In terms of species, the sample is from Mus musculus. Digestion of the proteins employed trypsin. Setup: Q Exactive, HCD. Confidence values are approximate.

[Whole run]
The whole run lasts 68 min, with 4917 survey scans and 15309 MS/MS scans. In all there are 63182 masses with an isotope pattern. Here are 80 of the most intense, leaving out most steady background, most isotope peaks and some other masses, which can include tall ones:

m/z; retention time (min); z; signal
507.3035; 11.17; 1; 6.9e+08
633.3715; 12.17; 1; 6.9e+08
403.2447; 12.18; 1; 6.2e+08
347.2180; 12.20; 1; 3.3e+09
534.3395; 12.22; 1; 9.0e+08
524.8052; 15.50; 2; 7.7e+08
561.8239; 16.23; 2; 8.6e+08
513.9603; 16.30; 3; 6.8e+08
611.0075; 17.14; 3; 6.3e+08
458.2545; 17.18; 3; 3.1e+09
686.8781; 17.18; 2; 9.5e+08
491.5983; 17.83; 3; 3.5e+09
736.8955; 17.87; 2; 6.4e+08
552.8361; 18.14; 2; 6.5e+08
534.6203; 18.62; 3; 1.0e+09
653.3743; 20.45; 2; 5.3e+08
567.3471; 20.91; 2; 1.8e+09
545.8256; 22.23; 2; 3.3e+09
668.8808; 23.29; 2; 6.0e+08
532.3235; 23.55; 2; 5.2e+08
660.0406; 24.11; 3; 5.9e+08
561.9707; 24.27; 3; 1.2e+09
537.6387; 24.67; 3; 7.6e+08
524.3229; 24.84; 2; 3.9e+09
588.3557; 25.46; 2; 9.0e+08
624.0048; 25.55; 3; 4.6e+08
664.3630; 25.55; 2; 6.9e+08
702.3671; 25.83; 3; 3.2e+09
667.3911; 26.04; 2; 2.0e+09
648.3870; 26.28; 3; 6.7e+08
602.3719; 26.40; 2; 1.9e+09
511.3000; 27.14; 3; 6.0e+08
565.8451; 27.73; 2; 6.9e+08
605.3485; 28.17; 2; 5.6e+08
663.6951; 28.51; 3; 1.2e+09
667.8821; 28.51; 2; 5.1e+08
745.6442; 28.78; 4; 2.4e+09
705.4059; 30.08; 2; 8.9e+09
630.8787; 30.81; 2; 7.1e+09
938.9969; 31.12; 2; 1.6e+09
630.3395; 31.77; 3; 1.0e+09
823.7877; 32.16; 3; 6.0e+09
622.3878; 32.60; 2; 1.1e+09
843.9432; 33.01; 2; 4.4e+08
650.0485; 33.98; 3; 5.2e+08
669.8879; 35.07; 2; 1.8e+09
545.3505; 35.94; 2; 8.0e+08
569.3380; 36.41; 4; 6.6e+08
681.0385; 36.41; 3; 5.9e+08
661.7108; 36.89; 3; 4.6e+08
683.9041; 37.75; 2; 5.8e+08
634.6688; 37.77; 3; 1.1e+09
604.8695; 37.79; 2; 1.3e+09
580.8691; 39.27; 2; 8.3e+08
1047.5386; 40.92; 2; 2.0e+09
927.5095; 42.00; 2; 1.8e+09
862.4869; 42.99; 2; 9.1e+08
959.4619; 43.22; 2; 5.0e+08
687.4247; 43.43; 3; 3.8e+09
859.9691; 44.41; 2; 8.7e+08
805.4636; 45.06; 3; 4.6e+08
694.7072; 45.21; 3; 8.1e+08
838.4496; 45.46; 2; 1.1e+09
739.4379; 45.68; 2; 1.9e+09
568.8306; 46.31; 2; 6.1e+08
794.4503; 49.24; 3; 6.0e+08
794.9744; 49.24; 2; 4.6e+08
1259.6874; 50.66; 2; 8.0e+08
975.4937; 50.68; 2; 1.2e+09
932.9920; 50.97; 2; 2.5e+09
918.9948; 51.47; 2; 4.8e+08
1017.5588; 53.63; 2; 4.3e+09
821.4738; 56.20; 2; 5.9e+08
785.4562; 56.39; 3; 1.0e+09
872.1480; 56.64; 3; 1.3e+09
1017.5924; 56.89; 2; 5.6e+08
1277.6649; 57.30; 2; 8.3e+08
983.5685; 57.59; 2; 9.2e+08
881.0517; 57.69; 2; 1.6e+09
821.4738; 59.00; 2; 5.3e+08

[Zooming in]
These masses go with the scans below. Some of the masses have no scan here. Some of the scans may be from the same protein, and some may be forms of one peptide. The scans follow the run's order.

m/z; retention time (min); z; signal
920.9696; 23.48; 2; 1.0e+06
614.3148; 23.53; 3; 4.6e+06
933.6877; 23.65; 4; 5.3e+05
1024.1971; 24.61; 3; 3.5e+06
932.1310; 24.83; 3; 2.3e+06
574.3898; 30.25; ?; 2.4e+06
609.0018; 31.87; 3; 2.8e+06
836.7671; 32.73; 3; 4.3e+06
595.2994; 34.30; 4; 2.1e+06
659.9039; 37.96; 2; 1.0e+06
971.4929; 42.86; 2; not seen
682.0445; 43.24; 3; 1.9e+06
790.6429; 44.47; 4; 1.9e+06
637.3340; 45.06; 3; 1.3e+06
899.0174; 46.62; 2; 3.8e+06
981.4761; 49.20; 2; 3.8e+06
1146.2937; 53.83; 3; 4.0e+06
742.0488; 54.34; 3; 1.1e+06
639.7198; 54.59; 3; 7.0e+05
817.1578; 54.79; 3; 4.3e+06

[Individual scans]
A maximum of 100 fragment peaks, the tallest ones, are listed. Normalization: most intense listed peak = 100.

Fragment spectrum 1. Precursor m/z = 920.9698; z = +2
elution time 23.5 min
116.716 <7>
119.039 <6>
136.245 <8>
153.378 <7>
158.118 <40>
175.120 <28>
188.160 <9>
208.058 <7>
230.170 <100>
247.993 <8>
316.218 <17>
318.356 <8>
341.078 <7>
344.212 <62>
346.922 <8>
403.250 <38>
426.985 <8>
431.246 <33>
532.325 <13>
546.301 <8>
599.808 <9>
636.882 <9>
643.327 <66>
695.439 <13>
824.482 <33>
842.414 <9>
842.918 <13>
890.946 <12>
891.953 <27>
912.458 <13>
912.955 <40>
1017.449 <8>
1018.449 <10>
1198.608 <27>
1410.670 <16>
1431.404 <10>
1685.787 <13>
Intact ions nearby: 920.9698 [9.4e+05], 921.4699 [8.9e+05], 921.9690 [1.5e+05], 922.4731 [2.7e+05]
Peptide: [+229.1629]-NSPDVC[+57.0215]DEYK[+229.1629]R
Estimated confidence: secure
Annotation: y1 (175.120); cleaved tag (230.170); a1 (316.218); b1 (344.212); a2 (403.250); b2 (431.246); y7^2+ (599.808); b4 (643.327); y3 (695.439); y4 (824.482); p-NH3^2+ (912.458); b7 (1017.449); y7 (1198.608)

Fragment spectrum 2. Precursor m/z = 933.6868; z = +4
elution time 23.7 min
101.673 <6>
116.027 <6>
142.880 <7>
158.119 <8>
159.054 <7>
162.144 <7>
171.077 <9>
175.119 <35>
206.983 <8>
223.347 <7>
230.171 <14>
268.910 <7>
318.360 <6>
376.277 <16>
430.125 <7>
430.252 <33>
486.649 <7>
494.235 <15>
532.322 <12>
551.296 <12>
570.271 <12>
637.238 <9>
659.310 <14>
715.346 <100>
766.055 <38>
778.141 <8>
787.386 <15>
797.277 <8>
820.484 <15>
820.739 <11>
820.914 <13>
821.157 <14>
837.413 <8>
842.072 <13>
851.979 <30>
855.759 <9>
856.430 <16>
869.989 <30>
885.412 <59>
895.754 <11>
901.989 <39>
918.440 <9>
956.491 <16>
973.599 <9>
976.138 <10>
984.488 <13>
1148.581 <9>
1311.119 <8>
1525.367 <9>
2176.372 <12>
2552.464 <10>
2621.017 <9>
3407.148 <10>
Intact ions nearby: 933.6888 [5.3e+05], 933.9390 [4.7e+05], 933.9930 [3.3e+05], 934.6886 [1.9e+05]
Peptide: no reliable match

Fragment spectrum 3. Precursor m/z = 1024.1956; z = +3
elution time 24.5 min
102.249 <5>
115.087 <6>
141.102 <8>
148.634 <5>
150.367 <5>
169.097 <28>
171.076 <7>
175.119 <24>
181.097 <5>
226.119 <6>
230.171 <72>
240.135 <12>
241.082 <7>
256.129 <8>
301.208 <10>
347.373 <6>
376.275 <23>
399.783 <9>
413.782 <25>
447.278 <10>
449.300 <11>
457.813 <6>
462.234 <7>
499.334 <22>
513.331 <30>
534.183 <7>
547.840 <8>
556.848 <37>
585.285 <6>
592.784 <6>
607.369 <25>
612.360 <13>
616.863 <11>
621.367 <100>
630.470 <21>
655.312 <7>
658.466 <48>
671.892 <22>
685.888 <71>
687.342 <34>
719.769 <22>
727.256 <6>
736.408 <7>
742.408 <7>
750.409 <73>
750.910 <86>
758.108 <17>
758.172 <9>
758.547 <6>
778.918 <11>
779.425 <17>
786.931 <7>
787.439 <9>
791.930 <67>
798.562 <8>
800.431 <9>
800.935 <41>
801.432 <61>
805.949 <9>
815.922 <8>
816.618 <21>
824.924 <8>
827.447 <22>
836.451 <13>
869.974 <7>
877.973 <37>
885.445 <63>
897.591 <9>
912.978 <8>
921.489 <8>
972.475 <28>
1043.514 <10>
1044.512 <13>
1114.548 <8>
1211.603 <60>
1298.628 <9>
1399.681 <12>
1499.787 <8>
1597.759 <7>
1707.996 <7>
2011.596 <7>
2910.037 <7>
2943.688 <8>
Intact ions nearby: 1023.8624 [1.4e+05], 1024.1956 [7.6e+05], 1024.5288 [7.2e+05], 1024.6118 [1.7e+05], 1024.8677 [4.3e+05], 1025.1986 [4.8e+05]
Peptide: [+229.1629]-AK[+229.1629]PAAQSEEETATSPAASPTPQSAER
Estimated confidence: secure
Annotation: int. PA-CO (141.102); int. PA (169.097); y1 (175.119); int. PQ (226.119); cleaved tag (230.171); int. PAA (240.135); int. SPA (256.129); b1 (301.208); b4^2+ (413.782); b5^2+ (449.300); y4 (462.234); b6^2+ (513.331); b7-H2O^2+ (547.840); b7^2+ (556.848); b8-H2O^2+ (612.360); b8^2+ (621.367); a2 (630.470); b2 (658.466); b9^2+ (685.888); y6 (687.342); b10^2+ (750.409); b10^2+ isotope (750.910); b11-H2O^2+ (791.930); b11^2+ (800.935); b11^2+ isotope (801.432); b12-H2O^2+ (827.447); b12^2+ (836.451); b13-H2O^2+ (877.973); y8 (885.445); b5 (897.591); b14-H2O^2+ (921.489); y9 (972.475); y10 (1043.514); y10 isotope (1044.512); y11 (1114.548); y12 (1211.603); y13 (1298.628); y14 (1399.681)

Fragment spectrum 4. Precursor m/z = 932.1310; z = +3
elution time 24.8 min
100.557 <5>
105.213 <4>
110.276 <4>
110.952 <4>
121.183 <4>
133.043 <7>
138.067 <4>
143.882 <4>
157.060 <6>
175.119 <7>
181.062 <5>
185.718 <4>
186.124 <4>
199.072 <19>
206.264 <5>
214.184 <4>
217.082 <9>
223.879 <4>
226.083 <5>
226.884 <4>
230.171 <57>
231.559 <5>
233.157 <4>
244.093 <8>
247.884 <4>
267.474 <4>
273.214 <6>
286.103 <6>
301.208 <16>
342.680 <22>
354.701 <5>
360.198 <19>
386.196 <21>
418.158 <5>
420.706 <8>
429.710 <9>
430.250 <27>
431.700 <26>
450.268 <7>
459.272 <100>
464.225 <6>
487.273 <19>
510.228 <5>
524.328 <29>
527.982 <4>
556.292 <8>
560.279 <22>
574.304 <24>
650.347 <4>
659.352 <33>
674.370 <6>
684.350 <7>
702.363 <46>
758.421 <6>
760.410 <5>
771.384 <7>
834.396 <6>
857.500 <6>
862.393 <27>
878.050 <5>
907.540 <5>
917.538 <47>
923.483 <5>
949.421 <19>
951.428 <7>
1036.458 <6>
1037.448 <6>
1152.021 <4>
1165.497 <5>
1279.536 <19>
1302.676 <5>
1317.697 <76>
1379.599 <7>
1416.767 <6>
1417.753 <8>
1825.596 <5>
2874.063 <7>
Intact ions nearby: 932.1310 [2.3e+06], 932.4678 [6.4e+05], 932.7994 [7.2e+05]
Peptide: [+229.1629]-AEGSQC[+57.0215]SSENVVPSTDK[+229.1629]PNSSR
Estimated confidence: secure
Annotation: imm(C(cam)) (133.043); y1 (175.119); int. SE-H2O (199.072); int. SE (217.082); int. EN-H2O (226.083); cleaved tag (230.171); int. EN (244.093); a1 (273.214); b1 (301.208); int. SSEN (418.158); b2 (430.250); y6-H2O^2+ (450.268); y6^2+ (459.272); b3 (487.273); b4-H2O (556.292); y5 (560.279); b4 (574.304); y10-H2O^2+ (650.347); y10^2+ (659.352); a5 (674.370); b5-H2O (684.350); b5 (702.363); y12^2+ (758.421); a6 (834.396); b6 (862.393); y6 (917.538); y15^2+ (923.483); b7 (949.421); b8 (1036.458); b9 (1165.497); b10 (1279.536); y10 (1317.697); y11 (1416.767)

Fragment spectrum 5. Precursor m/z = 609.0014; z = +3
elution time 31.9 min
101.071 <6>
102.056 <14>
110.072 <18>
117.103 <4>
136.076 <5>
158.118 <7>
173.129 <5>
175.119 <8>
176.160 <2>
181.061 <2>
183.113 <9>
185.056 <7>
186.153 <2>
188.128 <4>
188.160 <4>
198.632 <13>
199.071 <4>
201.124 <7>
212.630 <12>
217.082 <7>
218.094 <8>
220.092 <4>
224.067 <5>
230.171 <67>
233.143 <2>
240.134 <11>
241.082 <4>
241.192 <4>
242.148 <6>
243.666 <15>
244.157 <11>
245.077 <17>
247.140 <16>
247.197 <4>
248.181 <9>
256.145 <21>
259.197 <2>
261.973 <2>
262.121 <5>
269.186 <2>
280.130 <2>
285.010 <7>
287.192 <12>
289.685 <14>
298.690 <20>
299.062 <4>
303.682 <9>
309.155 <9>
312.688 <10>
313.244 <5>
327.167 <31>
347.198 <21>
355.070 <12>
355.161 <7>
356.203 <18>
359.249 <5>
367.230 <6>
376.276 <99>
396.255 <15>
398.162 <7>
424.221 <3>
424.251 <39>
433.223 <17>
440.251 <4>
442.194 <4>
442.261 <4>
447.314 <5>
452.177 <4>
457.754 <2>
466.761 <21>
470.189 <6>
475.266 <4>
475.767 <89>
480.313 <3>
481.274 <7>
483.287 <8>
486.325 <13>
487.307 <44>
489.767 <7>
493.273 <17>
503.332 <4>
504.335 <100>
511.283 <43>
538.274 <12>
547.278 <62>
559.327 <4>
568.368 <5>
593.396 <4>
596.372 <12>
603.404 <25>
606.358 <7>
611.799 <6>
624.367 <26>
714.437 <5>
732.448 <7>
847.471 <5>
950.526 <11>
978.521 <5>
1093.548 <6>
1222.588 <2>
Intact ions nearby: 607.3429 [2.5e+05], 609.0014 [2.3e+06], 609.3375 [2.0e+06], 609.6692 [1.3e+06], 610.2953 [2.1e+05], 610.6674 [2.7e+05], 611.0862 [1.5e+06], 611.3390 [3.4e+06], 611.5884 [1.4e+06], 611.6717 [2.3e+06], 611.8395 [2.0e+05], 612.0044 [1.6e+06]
Peptide: [+229.1629]-GHSLSD[-18.0106]GLDEVQK[+229.1629]
Estimated confidence: favoured
Alternative assignments: [+229.1629]-GHSLS[-18.0106]DGLDEVQK[+229.1629] (outside chance)
The doubt is over which residue is modified.
Annotation, taking the likeliest candidate: imm(Q) (101.071); imm(E) (102.056); imm(H) (110.072); int. SL-CO (173.129); int. SL-H2O (183.113); int. SD[-18.0106] (185.056); int. SL (201.124); b2^2+ (212.630); int. DE-CO (217.082); cleaved tag (230.171); y2-NH3^2+ (244.157); int. DE (245.077); b3-H2O^2+ (247.140); b3^2+ (256.145); a1 (259.197); b1 (287.192); b4-H2O^2+ (303.682); b4^2+ (312.688); b5-H2O^2+ (347.198); int. LSD[-18.0106]G (355.161); b5^2+ (356.203); y1-NH3 (359.249); y1 (376.276); a2 (396.255); b7-H2O^2+ (424.221); b2 (424.251); b7^2+ (433.223); a3 (483.287); y2-H2O (486.325); y2-NH3 (487.307); b8^2+ (489.767); b3-H2O (493.273); y2 (504.335); b3 (511.283); b9-H2O^2+ (538.274); b9^2+ (547.278); a4 (596.372); y3 (603.404); b4-H2O (606.358); b10^2+ (611.799); b4 (624.367); y4-H2O (714.437); y4 (732.448); y5 (847.471); a8 (950.526); b8 (978.521); b9 (1093.548); b10 (1222.588)

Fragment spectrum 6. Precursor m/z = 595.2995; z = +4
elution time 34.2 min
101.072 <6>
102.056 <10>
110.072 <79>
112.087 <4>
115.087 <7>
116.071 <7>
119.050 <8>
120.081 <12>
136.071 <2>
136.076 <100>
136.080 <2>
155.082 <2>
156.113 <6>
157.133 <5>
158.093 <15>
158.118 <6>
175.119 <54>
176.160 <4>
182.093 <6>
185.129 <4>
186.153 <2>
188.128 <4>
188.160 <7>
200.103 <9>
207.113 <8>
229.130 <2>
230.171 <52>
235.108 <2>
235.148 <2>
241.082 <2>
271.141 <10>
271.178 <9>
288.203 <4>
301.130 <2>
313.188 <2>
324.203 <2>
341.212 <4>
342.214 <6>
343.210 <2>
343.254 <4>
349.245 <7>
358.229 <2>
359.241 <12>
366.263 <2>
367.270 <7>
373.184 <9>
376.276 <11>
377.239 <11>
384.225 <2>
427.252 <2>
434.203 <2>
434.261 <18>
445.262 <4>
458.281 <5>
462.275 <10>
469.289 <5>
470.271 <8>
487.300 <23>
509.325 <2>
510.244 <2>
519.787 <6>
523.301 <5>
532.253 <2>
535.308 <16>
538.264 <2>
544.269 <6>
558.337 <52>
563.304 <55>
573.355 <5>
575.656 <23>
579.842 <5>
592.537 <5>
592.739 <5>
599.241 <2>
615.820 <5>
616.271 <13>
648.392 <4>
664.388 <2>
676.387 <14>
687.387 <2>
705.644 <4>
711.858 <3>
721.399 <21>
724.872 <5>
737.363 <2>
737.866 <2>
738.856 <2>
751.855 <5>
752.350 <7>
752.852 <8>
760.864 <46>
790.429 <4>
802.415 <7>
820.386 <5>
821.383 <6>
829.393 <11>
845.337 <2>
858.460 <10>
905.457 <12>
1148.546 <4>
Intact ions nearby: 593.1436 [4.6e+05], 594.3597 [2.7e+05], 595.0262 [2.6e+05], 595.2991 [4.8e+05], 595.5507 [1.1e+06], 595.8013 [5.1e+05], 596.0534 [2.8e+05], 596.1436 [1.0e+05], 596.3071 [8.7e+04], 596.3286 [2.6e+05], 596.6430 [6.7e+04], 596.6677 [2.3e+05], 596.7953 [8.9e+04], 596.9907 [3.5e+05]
Peptide: [+229.1629]-FGEINDQDRTDHYAQALR
Estimated confidence: secure
Annotation: imm(Q) (101.072); imm(E) (102.056); imm(H) (110.072); imm(R-NH3) (112.087); imm(F) (120.081); imm(Y) (136.076); int. AL-CO (157.133); y1-NH3 (158.093); y1 (175.119); int. AL (185.129); int. AQ (200.103); int. YA-CO (207.113); cleaved tag (230.171); int. YA (235.108); int. AQA (271.141); y2-NH3 (271.178); y2 (288.203); int. HY (301.130); int. QAL (313.188); y3-NH3 (342.214); a1 (349.245); y3 (359.241); int. DRT (373.184); b1 (377.239); int. AQAL (384.225); int. YAQA (434.203); b2 (434.261); y4-H2O (469.289); y4-NH3 (470.271); y4 (487.300); int. RTDH (510.244); a3 (535.308); y5 (558.337); b3 (563.304); y10^2+ (615.820); a4 (648.392); b4 (676.387); y6 (721.399); y12^2+ (737.363); y12^2+ isotope (737.866); b11-H2O^2+ (751.855); b11-NH3^2+ (752.350); b11-NH3^2+ isotope (752.852); b11^2+ (760.864); b5 (790.429); b12-H2O^2+ (820.386); b12^2+ (829.393); y7 (858.460); b6 (905.457); b8 (1148.546)

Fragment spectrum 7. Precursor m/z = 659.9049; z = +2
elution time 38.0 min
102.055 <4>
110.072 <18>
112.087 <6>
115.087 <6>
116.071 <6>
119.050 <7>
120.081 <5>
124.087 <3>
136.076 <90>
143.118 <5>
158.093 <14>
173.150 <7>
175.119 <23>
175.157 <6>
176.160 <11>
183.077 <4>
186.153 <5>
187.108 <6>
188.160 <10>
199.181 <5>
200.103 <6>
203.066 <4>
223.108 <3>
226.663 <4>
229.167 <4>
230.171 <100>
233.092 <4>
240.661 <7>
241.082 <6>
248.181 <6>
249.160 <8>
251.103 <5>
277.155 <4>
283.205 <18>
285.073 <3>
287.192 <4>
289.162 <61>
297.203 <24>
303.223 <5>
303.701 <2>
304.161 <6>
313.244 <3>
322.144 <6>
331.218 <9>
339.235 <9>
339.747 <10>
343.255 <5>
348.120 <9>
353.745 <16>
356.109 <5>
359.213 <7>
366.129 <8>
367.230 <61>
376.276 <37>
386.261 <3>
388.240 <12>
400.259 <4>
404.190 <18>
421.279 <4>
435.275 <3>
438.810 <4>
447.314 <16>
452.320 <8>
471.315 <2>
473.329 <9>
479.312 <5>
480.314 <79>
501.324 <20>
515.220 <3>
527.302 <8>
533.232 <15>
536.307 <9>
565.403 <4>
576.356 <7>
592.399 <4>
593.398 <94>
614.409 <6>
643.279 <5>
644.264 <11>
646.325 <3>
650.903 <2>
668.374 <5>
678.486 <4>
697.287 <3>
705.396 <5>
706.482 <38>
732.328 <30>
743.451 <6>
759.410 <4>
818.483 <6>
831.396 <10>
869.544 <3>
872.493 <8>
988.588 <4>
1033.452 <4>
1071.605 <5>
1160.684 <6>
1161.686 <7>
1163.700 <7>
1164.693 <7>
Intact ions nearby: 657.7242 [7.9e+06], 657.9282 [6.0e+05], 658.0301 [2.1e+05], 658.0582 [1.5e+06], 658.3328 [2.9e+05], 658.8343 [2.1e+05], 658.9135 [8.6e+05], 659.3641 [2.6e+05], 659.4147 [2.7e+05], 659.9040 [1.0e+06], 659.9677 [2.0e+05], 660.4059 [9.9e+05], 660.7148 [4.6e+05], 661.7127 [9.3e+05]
Peptide: [+229.1629]-TGILQ[+0.9840]EAK[+229.1629]
Estimated confidence: probable
Annotation: imm(E) (102.055); cleaved tag (230.171); a1 (303.223); b1 (331.218); y1 (376.276); b2 (388.240); y2 (447.314); a3 (473.329); b3 (501.324); y3 (576.356); b4 (614.409); p-H2O^2+ (650.903); y4 (705.396); b5 (743.451); y5 (818.483); b6 (872.493); y7 (988.588)

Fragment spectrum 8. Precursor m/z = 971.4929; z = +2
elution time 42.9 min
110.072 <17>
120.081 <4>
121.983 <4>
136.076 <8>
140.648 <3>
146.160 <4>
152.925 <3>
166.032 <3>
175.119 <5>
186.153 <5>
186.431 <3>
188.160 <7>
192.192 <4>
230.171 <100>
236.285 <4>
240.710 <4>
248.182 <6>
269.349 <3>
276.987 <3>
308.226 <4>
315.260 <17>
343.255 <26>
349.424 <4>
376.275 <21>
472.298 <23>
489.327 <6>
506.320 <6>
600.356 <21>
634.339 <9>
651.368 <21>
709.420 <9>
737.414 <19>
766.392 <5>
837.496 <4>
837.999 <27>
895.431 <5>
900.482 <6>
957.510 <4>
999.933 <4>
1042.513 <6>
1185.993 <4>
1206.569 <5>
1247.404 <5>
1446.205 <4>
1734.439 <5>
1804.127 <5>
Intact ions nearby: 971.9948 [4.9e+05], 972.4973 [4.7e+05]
Peptide: [+229.1629]-IEQHYFEDW[+31.9898]GK[+229.1629]
Estimated confidence: probable
Annotation: imm(H) (110.072); imm(F) (120.081); imm(Y) (136.076); cleaved tag (230.171); a1 (315.260); b1 (343.255); y1 (376.275); b2 (472.298); b3 (600.356); y3-NH3 (634.339); y3 (651.368); a4 (709.420); b4 (737.414); y4 (766.392); y5 (895.431); b5 (900.482); y6 (1042.513)

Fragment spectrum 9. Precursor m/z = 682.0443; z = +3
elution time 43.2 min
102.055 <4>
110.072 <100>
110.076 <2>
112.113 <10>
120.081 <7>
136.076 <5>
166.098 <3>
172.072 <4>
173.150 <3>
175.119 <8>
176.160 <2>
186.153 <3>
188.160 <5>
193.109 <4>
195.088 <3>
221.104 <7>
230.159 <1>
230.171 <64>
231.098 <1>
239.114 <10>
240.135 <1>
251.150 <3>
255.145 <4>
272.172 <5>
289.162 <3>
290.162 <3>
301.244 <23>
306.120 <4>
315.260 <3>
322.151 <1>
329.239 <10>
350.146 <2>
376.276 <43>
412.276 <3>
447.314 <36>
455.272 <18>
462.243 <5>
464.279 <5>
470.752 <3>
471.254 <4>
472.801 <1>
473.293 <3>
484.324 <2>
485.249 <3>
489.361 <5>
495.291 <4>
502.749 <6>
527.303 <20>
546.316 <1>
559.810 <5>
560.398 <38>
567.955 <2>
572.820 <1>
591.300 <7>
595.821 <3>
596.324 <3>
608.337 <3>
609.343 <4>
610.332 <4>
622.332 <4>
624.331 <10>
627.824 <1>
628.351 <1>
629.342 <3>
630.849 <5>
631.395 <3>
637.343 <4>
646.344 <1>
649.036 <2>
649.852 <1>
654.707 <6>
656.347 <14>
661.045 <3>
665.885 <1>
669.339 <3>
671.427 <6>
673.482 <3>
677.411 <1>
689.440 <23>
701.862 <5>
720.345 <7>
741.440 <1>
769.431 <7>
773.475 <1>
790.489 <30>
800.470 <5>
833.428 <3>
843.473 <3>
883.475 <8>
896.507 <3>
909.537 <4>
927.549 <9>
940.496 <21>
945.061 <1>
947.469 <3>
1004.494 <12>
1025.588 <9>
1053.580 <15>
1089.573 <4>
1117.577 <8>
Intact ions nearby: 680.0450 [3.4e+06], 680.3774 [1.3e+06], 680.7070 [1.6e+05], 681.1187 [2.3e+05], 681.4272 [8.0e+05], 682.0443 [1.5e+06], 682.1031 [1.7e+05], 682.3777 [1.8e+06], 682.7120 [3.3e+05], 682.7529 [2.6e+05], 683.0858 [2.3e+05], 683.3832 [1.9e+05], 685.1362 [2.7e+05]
Peptide: [+229.1629]-VM[+15.9949]DELNGLHTELAK[+229.1629]
Estimated confidence: secure
Annotation: imm(E) (102.055); imm(H) (110.072); int. NG (172.072); int. HT-H2O (221.104); cleaved tag (230.171); int. TE (231.098); int. HT (239.114); int. LH (251.150); a1 (301.244); b1 (329.239); y1 (376.276); b2-CH4SO (412.276); y2 (447.314); y6-H2O^2+ (455.272); y6^2+ (464.279); b3-CH4SO (527.303); y3 (560.398); b3 (591.300); b9^2+ (627.824); b4-CH4SO (656.347); b10-H2O^2+ (669.339); y4-H2O (671.427); y4 (689.440); b4 (720.345); b5-CH4SO (769.431); y5 (790.489); b5 (833.428); b6-CH4SO (883.475); y6-H2O (909.537); y6 (927.549); b7-CH4SO (940.496); b6 (947.469); b7 (1004.494); b8-CH4SO (1053.580); b8 (1117.577)

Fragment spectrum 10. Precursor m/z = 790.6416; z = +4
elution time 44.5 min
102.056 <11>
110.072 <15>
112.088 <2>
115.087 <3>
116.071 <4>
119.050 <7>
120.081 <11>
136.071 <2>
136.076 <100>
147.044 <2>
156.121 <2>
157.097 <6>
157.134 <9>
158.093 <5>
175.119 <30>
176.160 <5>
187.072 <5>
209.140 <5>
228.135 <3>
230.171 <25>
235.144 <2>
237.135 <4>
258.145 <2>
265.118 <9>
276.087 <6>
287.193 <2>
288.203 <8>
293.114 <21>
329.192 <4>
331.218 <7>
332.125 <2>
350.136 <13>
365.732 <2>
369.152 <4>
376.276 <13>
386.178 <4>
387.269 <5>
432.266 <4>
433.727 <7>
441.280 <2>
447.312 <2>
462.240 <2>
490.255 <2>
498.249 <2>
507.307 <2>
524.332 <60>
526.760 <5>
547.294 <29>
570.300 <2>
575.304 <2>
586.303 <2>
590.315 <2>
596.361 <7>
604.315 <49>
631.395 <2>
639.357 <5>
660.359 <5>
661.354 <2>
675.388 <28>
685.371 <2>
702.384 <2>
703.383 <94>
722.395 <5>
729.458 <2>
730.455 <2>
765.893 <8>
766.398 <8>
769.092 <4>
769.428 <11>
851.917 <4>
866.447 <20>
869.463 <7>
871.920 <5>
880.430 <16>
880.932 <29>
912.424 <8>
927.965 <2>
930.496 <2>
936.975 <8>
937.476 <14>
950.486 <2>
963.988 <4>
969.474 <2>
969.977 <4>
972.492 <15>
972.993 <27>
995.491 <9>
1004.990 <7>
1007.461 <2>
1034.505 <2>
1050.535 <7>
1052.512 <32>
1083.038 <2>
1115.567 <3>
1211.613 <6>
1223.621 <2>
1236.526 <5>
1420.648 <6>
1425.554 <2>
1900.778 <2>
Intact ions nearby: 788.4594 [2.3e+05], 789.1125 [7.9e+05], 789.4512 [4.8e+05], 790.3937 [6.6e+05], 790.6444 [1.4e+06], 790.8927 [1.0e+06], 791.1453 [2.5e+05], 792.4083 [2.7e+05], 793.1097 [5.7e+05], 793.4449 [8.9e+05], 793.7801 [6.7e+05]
Peptide: [+229.1629]-TTDGVYEGVAIGGDRYPGSTFM[+15.9949]DHVLR via the M+1 peak
Estimated confidence: probable
Annotation: imm(E) (102.056); imm(H) (110.072); imm(R-NH3) (112.088); imm(F) (120.081); imm(Y) (136.076); int. GV (157.097); y1-NH3 (158.093); y1 (175.119); int. EG (187.072); int. HV-CO (209.140); int. GVA (228.135); cleaved tag (230.171); int. HV (237.135); int. YE-CO (265.118); y2 (288.203); int. YE (293.114); b1 (331.218); int. YEG-H2O (332.125); int. YEG (350.136); int. GGDR (386.178); y3 (387.269); b2 (432.266); y4-NH3 (507.307); y4 (524.332); b3 (547.294); b4-H2O (586.303); b4 (604.315); y5 (639.357); a5 (675.388); b5-H2O (685.371); b5 (703.383); y6-CH4SO (722.395); b6 (866.447); y7-CH4SO (869.463); y16-CH4SO^2+ (880.430); y16-CH4SO^2+ isotope (880.932); y16^2+ (912.424); b7 (995.491); y8 (1034.505); b8 (1052.512); y11-CH4SO (1211.613)

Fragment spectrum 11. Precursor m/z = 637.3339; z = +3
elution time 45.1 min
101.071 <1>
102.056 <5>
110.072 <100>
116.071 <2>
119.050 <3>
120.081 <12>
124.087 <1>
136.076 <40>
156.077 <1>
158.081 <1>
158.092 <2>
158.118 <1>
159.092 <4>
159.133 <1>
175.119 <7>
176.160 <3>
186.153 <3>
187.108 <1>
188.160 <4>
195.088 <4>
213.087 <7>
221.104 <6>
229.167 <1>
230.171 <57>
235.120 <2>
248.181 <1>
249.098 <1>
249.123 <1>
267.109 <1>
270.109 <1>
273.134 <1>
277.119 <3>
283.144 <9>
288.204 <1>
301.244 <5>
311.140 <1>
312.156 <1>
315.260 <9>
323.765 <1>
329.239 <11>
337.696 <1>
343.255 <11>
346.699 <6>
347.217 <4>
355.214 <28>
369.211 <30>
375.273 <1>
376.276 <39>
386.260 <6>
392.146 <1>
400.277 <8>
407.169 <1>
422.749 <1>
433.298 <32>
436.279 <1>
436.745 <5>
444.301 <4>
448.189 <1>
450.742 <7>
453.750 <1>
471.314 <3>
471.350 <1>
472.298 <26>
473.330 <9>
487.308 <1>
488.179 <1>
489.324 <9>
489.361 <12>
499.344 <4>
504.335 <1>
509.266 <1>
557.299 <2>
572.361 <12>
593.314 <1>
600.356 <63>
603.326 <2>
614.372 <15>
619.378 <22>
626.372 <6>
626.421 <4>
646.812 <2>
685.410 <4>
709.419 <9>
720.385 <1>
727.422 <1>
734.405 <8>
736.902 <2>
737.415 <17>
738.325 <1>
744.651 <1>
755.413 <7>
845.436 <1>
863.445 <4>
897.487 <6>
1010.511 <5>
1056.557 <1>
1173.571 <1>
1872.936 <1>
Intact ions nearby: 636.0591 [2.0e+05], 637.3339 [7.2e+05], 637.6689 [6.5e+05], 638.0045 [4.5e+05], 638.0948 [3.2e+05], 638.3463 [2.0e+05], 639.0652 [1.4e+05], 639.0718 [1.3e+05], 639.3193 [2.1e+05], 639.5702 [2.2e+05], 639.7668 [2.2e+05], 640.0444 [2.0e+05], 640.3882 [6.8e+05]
Relative to scan 8, this peptide measures about 31.99 Da lighter. The peaks in common include that scan's b1, b2, b3, b4 and y1. Shifted by that mass: scan 8's y3 to 619.378, y4 to 734.405, y5 to 863.445, y6 to 1010.511.
Peptide: [+229.1629]-IEQHYFEDWGK[+229.1629]
Estimated confidence: secure
Annotation: imm(Q) (101.071); imm(E) (102.056); imm(H) (110.072); imm(F) (120.081); imm(Y) (136.076); imm(W) (159.092); cleaved tag (230.171); int. FE-CO (249.123); int. FE (277.119); int. YF-CO (283.144); int. YF (311.140); a1 (315.260); b1 (343.255); b4^2+ (369.211); y1 (376.276); int. FED (392.146); y2 (433.298); a2 (444.301); b5^2+ (450.742); b2 (472.298); int. EDWG (488.179); a3 (572.361); b3 (600.356); y3 (619.378); y8-H2O^2+ (646.812); a4 (709.419); b4-NH3 (720.385); y4 (734.405); b4 (737.415); y5-H2O (845.436); y5 (863.445); y6 (1010.511); y7 (1173.571)

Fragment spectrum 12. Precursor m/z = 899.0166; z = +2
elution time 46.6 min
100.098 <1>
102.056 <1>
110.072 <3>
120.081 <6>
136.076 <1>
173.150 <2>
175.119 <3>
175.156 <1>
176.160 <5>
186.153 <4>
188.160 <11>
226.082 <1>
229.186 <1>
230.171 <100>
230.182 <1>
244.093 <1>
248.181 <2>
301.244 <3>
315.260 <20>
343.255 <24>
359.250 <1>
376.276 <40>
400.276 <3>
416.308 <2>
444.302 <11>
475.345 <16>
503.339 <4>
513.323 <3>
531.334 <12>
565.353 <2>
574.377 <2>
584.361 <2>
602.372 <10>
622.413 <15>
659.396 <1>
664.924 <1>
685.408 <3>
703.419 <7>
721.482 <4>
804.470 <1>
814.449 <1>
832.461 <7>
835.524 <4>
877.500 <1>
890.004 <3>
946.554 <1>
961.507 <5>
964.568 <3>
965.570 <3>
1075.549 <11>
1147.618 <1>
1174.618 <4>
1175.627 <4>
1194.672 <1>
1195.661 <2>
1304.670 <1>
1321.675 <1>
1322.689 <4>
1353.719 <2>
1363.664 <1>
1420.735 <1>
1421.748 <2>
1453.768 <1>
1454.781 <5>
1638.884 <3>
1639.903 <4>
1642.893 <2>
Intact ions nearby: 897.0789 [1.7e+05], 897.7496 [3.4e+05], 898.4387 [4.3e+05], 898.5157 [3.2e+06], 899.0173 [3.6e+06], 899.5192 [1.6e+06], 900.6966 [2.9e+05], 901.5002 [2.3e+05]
Peptide: [+229.1629]-ITSATEENVFVK[+229.1629] via the M+1 peak
Estimated confidence: secure
Annotation: imm(E) (102.056); imm(F) (120.081); int. EN-H2O (226.082); cleaved tag (230.171); int. EN (244.093); a1 (315.260); b1 (343.255); y1-NH3 (359.250); y1 (376.276); a2 (416.308); b2 (444.302); y2 (475.345); a3 (503.339); b3-H2O (513.323); b3 (531.334); a4 (574.377); b4-H2O (584.361); b4 (602.372); y3 (622.413); b5-H2O (685.408); b5 (703.419); y4 (721.482); a6 (804.470); b6-H2O (814.449); b6 (832.461); y5 (835.524); p-NH3^2+ (890.004); y6-H2O (946.554); b7 (961.507); y6 (964.568); y6 isotope (965.570); b8 (1075.549); b9 (1174.618); b9 isotope (1175.627); b10 (1321.675); b10 isotope (1322.689); y11 (1453.768); y11 isotope (1454.781)

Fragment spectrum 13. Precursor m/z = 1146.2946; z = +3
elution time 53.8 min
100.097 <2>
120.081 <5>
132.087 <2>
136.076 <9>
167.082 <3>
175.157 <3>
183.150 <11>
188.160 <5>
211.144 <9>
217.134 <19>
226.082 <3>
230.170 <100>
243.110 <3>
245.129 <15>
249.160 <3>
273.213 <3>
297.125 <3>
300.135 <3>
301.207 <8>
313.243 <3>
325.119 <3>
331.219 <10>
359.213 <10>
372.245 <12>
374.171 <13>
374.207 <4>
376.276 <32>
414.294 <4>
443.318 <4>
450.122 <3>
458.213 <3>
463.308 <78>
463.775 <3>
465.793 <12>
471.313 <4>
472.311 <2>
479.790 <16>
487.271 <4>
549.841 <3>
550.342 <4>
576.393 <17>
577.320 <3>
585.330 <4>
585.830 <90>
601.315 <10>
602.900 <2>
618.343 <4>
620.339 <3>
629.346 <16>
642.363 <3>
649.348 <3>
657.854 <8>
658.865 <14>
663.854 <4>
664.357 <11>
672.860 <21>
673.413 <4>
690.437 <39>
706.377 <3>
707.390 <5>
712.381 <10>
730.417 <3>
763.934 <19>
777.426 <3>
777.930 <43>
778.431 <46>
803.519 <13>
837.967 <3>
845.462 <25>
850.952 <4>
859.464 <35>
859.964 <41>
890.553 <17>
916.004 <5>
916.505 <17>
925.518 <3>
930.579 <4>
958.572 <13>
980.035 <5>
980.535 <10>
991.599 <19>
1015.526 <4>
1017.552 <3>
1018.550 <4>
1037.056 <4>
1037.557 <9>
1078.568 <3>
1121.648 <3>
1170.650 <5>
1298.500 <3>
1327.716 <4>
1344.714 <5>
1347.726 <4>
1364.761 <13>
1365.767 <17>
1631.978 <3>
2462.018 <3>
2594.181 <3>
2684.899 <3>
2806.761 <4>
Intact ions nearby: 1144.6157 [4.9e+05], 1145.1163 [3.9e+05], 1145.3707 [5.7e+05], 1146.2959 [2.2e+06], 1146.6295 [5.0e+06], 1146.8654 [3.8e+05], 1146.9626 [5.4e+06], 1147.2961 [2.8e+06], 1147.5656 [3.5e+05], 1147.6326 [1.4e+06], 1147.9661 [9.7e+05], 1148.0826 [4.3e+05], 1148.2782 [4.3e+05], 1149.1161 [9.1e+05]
Peptide: [+229.1629]-EQNK[+229.1629]PDSSPLYIQNPFETSLNISK[+229.1629]
Estimated confidence: secure
Annotation: imm(F) (120.081); imm(Y) (136.076); int. PL-CO (183.150); int. PL (211.144); int. PF-CO (217.134); cleaved tag (230.170); int. QN (243.110); int. PF (245.129); a1 (331.219); b1 (359.213); int. PFE (374.171); int. PLY (374.207); y1 (376.276); y2 (463.308); int. NK[+229.1629] (472.311); b4^2+ (479.790); b2 (487.271); y3 (576.393); b6-NH3^2+ (577.320); b6^2+ (585.830); b3 (601.315); b7-H2O^2+ (620.339); b7^2+ (629.346); b8-H2O^2+ (663.854); b8^2+ (672.860); y4-NH3 (673.413); y4 (690.437); b9-H2O^2+ (712.381); b10^2+ (777.930); b10^2+ isotope (778.431); y5 (803.519); b11-NH3^2+ (850.952); b11^2+ (859.464); b11^2+ isotope (859.964); y6 (890.553); b12^2+ (916.004); a4 (930.579); b4 (958.572); b13^2+ (980.035); b13^2+ isotope (980.535); y7 (991.599); b14^2+ (1037.056); b14^2+ isotope (1037.557); b6 (1170.650); b8 (1344.714); y10-NH3 (1347.726); y10 (1364.761); y10 isotope (1365.767)

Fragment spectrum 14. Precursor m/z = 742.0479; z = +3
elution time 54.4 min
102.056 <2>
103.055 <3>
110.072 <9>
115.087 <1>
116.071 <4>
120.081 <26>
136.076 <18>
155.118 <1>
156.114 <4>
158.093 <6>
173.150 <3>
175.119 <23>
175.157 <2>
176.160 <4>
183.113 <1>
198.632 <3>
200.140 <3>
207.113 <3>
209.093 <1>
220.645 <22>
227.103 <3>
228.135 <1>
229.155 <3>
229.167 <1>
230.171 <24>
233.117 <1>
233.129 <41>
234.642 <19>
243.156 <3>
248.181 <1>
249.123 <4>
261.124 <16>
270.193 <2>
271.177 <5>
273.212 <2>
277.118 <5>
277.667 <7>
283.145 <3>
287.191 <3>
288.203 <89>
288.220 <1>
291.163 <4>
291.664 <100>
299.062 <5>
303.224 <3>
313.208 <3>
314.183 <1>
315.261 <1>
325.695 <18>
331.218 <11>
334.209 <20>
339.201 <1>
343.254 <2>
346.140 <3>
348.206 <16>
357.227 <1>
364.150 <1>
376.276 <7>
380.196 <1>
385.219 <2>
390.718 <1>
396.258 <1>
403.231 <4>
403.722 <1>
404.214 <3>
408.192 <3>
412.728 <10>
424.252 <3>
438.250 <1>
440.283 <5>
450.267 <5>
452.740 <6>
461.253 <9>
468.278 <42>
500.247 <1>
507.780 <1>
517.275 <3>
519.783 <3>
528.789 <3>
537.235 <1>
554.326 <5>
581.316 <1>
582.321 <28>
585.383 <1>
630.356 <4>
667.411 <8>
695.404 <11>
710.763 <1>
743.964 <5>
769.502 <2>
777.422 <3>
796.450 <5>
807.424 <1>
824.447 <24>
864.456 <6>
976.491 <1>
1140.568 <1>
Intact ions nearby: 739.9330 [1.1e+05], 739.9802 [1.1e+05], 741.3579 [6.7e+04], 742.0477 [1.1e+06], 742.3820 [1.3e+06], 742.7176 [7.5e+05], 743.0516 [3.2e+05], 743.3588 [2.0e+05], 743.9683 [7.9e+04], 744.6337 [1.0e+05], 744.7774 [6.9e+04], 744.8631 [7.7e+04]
Peptide: [+229.1629]-THNLEPYFESFINN[+0.9840]LR
Estimated confidence: secure
Annotation: imm(E) (102.056); imm(H) (110.072); imm(F) (120.081); imm(Y) (136.076); y1-NH3 (158.093); y1 (175.119); int. NL-CO (200.140); int. EP-H2O (209.093); int. EP (227.103); int. NL (228.135); cleaved tag (230.171); int. PY-CO (233.129); b2^2+ (234.642); int. FE-CO (249.123); int. PY (261.124); y2-H2O (270.193); y2-NH3 (271.177); int. FE (277.118); y2 (288.203); b3^2+ (291.664); a1 (303.224); b1 (331.218); b4-H2O^2+ (339.201); int. FES-H2O (346.140); b4^2+ (348.206); int. FES (364.150); y3-H2O (385.219); y3 (403.231); b5-H2O^2+ (403.722); b5-NH3^2+ (404.214); int. PYF (408.192); b5^2+ (412.728); a2 (440.283); b2-H2O (450.267); b6-NH3^2+ (452.740); b6^2+ (461.253); b2 (468.278); y4-NH3 (500.247); y4 (517.275); int. EPYF (537.235); a3 (554.326); b3 (582.321); y5 (630.356); a4 (667.411); b4 (695.404); y6 (777.422); a5 (796.450); b5-NH3 (807.424); b5 (824.447); y7 (864.456); y9 (1140.568)

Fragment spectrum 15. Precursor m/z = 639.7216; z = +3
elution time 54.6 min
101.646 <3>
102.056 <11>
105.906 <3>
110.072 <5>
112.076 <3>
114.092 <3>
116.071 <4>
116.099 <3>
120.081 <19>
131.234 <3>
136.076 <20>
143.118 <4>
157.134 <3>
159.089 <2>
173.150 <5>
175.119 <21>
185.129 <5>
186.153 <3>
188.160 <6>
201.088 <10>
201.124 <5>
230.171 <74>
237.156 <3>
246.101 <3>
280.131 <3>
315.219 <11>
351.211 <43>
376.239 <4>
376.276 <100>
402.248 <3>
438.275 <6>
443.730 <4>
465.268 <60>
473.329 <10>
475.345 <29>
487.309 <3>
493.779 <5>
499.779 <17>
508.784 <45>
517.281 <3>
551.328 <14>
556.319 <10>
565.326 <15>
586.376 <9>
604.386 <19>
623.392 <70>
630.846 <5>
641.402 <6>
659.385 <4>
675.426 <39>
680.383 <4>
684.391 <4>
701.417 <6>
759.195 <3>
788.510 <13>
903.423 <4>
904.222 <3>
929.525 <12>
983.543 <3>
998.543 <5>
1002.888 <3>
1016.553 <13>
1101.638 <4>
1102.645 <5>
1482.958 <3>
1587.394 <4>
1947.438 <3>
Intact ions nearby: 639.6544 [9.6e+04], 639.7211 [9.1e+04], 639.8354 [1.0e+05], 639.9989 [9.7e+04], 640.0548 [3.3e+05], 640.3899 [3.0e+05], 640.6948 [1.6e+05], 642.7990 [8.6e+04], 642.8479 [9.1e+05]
Peptide: [+229.1629]-RSLDLDSIIAEVK[+229.1629]
Estimated confidence: secure
Annotation: imm(E) (102.056); int. IA-CO (157.134); int. IA (185.129); int. AE (201.088); int. SL (201.124); cleaved tag (230.171); b2^2+ (237.156); b4^2+ (351.211); y1 (376.276); b6^2+ (465.268); y2 (475.345); b7-H2O^2+ (499.779); b7^2+ (508.784); b8-H2O^2+ (556.319); b8^2+ (565.326); y3-H2O (586.376); y3 (604.386); y4 (675.426); b4-NH3 (684.391); b4 (701.417); y5 (788.510); b6 (929.525); b7-H2O (998.543); b7 (1016.553)

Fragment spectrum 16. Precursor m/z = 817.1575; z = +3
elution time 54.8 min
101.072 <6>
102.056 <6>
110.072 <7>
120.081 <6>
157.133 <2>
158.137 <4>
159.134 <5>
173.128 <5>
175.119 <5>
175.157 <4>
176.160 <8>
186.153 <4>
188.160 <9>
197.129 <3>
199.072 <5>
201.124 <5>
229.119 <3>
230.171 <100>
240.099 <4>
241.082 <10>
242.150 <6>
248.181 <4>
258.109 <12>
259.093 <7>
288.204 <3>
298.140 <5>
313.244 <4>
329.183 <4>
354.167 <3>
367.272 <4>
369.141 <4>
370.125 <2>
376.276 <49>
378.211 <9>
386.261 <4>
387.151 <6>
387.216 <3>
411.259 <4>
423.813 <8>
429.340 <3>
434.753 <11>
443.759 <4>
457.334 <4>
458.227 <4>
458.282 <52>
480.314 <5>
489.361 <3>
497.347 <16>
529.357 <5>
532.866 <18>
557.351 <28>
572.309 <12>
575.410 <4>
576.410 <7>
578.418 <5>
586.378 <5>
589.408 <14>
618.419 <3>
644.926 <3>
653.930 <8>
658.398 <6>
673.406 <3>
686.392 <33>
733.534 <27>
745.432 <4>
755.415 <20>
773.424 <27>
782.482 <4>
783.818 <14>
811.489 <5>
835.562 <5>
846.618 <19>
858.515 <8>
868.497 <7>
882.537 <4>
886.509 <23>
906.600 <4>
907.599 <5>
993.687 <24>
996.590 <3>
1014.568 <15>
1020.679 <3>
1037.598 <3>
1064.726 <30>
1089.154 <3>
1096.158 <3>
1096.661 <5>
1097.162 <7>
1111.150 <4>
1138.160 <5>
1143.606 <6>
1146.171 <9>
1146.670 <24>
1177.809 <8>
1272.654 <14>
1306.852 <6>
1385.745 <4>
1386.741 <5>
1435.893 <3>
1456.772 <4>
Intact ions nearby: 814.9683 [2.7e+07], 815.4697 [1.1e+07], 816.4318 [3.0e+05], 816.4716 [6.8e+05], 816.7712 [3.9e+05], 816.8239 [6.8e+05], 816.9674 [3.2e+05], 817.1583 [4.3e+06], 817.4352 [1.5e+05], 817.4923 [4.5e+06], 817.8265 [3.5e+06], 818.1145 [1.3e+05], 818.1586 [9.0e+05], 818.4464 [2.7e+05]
Peptide: [+229.1629]-K[+100.0160]VESLQEEIAFLK[+229.1629]K[+229.1629]
Estimated confidence: probable
Annotation: imm(Q) (101.072); imm(E) (102.056); imm(F) (120.081); int. SL-CO (173.128); int. SL (201.124); int. VE (229.119); cleaved tag (230.171); int. QE-H2O (240.099); int. EE-H2O (241.082); int. LQ (242.150); int. QE (258.109); int. EE (259.093); int. SLQ (329.183); y2^2+ (367.272); int. QEE-H2O (369.141); y1 (376.276); b4-H2O^2+ (378.211); int. QEE (387.151); b4^2+ (387.216); y3^2+ (423.813); b5-H2O^2+ (434.753); b5^2+ (443.759); int. ESLQ (458.227); b1 (458.282); y4^2+ (497.347); a2 (529.357); y5^2+ (532.866); b2 (557.351); b7^2+ (572.309); y6^2+ (589.408); int. FLK[+229.1629] (618.419); y7-H2O^2+ (644.926); y7^2+ (653.930); a3 (658.398); b3 (686.392); y2 (733.534); a4 (745.432); b4-H2O (755.415); b4 (773.424); y9^2+ (782.482); y3 (846.618); a5 (858.515); b5-H2O (868.497); y11^2+ (882.537); b5 (886.509); y4 (993.687); y13^2+ (996.590); b6 (1014.568); b13^2+ (1037.598); y5 (1064.726); b7 (1143.606); y6 (1177.809); b8 (1272.654); y7 (1306.852); b9 (1385.745); b9 isotope (1386.741); y8 (1435.893); b10 (1456.772)

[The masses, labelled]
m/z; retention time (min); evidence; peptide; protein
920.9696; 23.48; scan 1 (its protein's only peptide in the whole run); [+229.1629]-NSPDVC[+57.0215]DEYK[+229.1629]R; Ankrd1 (rests on one peptide)
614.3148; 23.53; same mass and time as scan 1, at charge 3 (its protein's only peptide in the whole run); [+229.1629]-NSPDVC[+57.0215]DEYK[+229.1629]R; Ankrd1 (rests on one peptide)
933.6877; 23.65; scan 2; unassigned; -
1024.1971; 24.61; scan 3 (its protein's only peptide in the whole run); [+229.1629]-AK[+229.1629]PAAQSEEETATSPAASPTPQSAER; Eif3b (rests on one peptide)
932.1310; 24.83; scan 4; [+229.1629]-AEGSQC[+57.0215]SSENVVPSTDK[+229.1629]PNSSR; Alpk3
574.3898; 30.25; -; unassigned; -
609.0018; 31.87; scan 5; [+229.1629]-GHSLSD[-18.0106]GLDEVQK[+229.1629] (site uncertain); Mtx2
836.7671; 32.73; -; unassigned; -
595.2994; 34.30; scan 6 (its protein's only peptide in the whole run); [+229.1629]-FGEINDQDRTDHYAQALR; Prmt7 (rests on one peptide)
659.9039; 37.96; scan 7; [+229.1629]-TGILQ[+0.9840]EAK[+229.1629]; Synpo2
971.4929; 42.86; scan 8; [+229.1629]-IEQHYFEDW[+31.9898]GK[+229.1629]; Mtx2
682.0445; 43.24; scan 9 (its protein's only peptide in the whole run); [+229.1629]-VM[+15.9949]DELNGLHTELAK[+229.1629]; Appl2 (rests on one peptide)
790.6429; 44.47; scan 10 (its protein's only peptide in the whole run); [+229.1629]-TTDGVYEGVAIGGDRYPGSTFM[+15.9949]DHVLR via the M+1 peak; Acly (rests on one peptide)
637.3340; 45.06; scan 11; [+229.1629]-IEQHYFEDWGK[+229.1629]; Mtx2
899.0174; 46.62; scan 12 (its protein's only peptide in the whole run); [+229.1629]-ITSATEENVFVK[+229.1629] via the M+1 peak; C5 (rests on one peptide)
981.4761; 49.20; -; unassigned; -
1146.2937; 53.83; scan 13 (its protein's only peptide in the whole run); [+229.1629]-EQNK[+229.1629]PDSSPLYIQNPFETSLNISK[+229.1629]; Mtpap (rests on one peptide)
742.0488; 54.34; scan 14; [+229.1629]-THNLEPYFESFINN[+0.9840]LR; KRT1 of Homo sapiens (or a close relative), a contaminant
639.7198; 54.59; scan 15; [+229.1629]-RSLDLDSIIAEVK[+229.1629]; KRT1 of Homo sapiens (or a close relative), a contaminant
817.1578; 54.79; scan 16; [+229.1629]-K[+100.0160]VESLQEEIAFLK[+229.1629]K[+229.1629]; Vim

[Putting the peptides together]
- Scans 5, 8 and 11: 2 peptides of Metaxin-2 (Mtx2, O88441). These scans cover residues 96-108 and 249-259 of its 263 residues.
- Scans 14 and 15: 2 peptides of Keratin, type II cytoskeletal 1 (KRT1, P04264, Homo sapiens), a common contaminant. These scans cover residues 224-239 and 343-355 of its 644 residues. 1 of the peptides could also come from a close relative.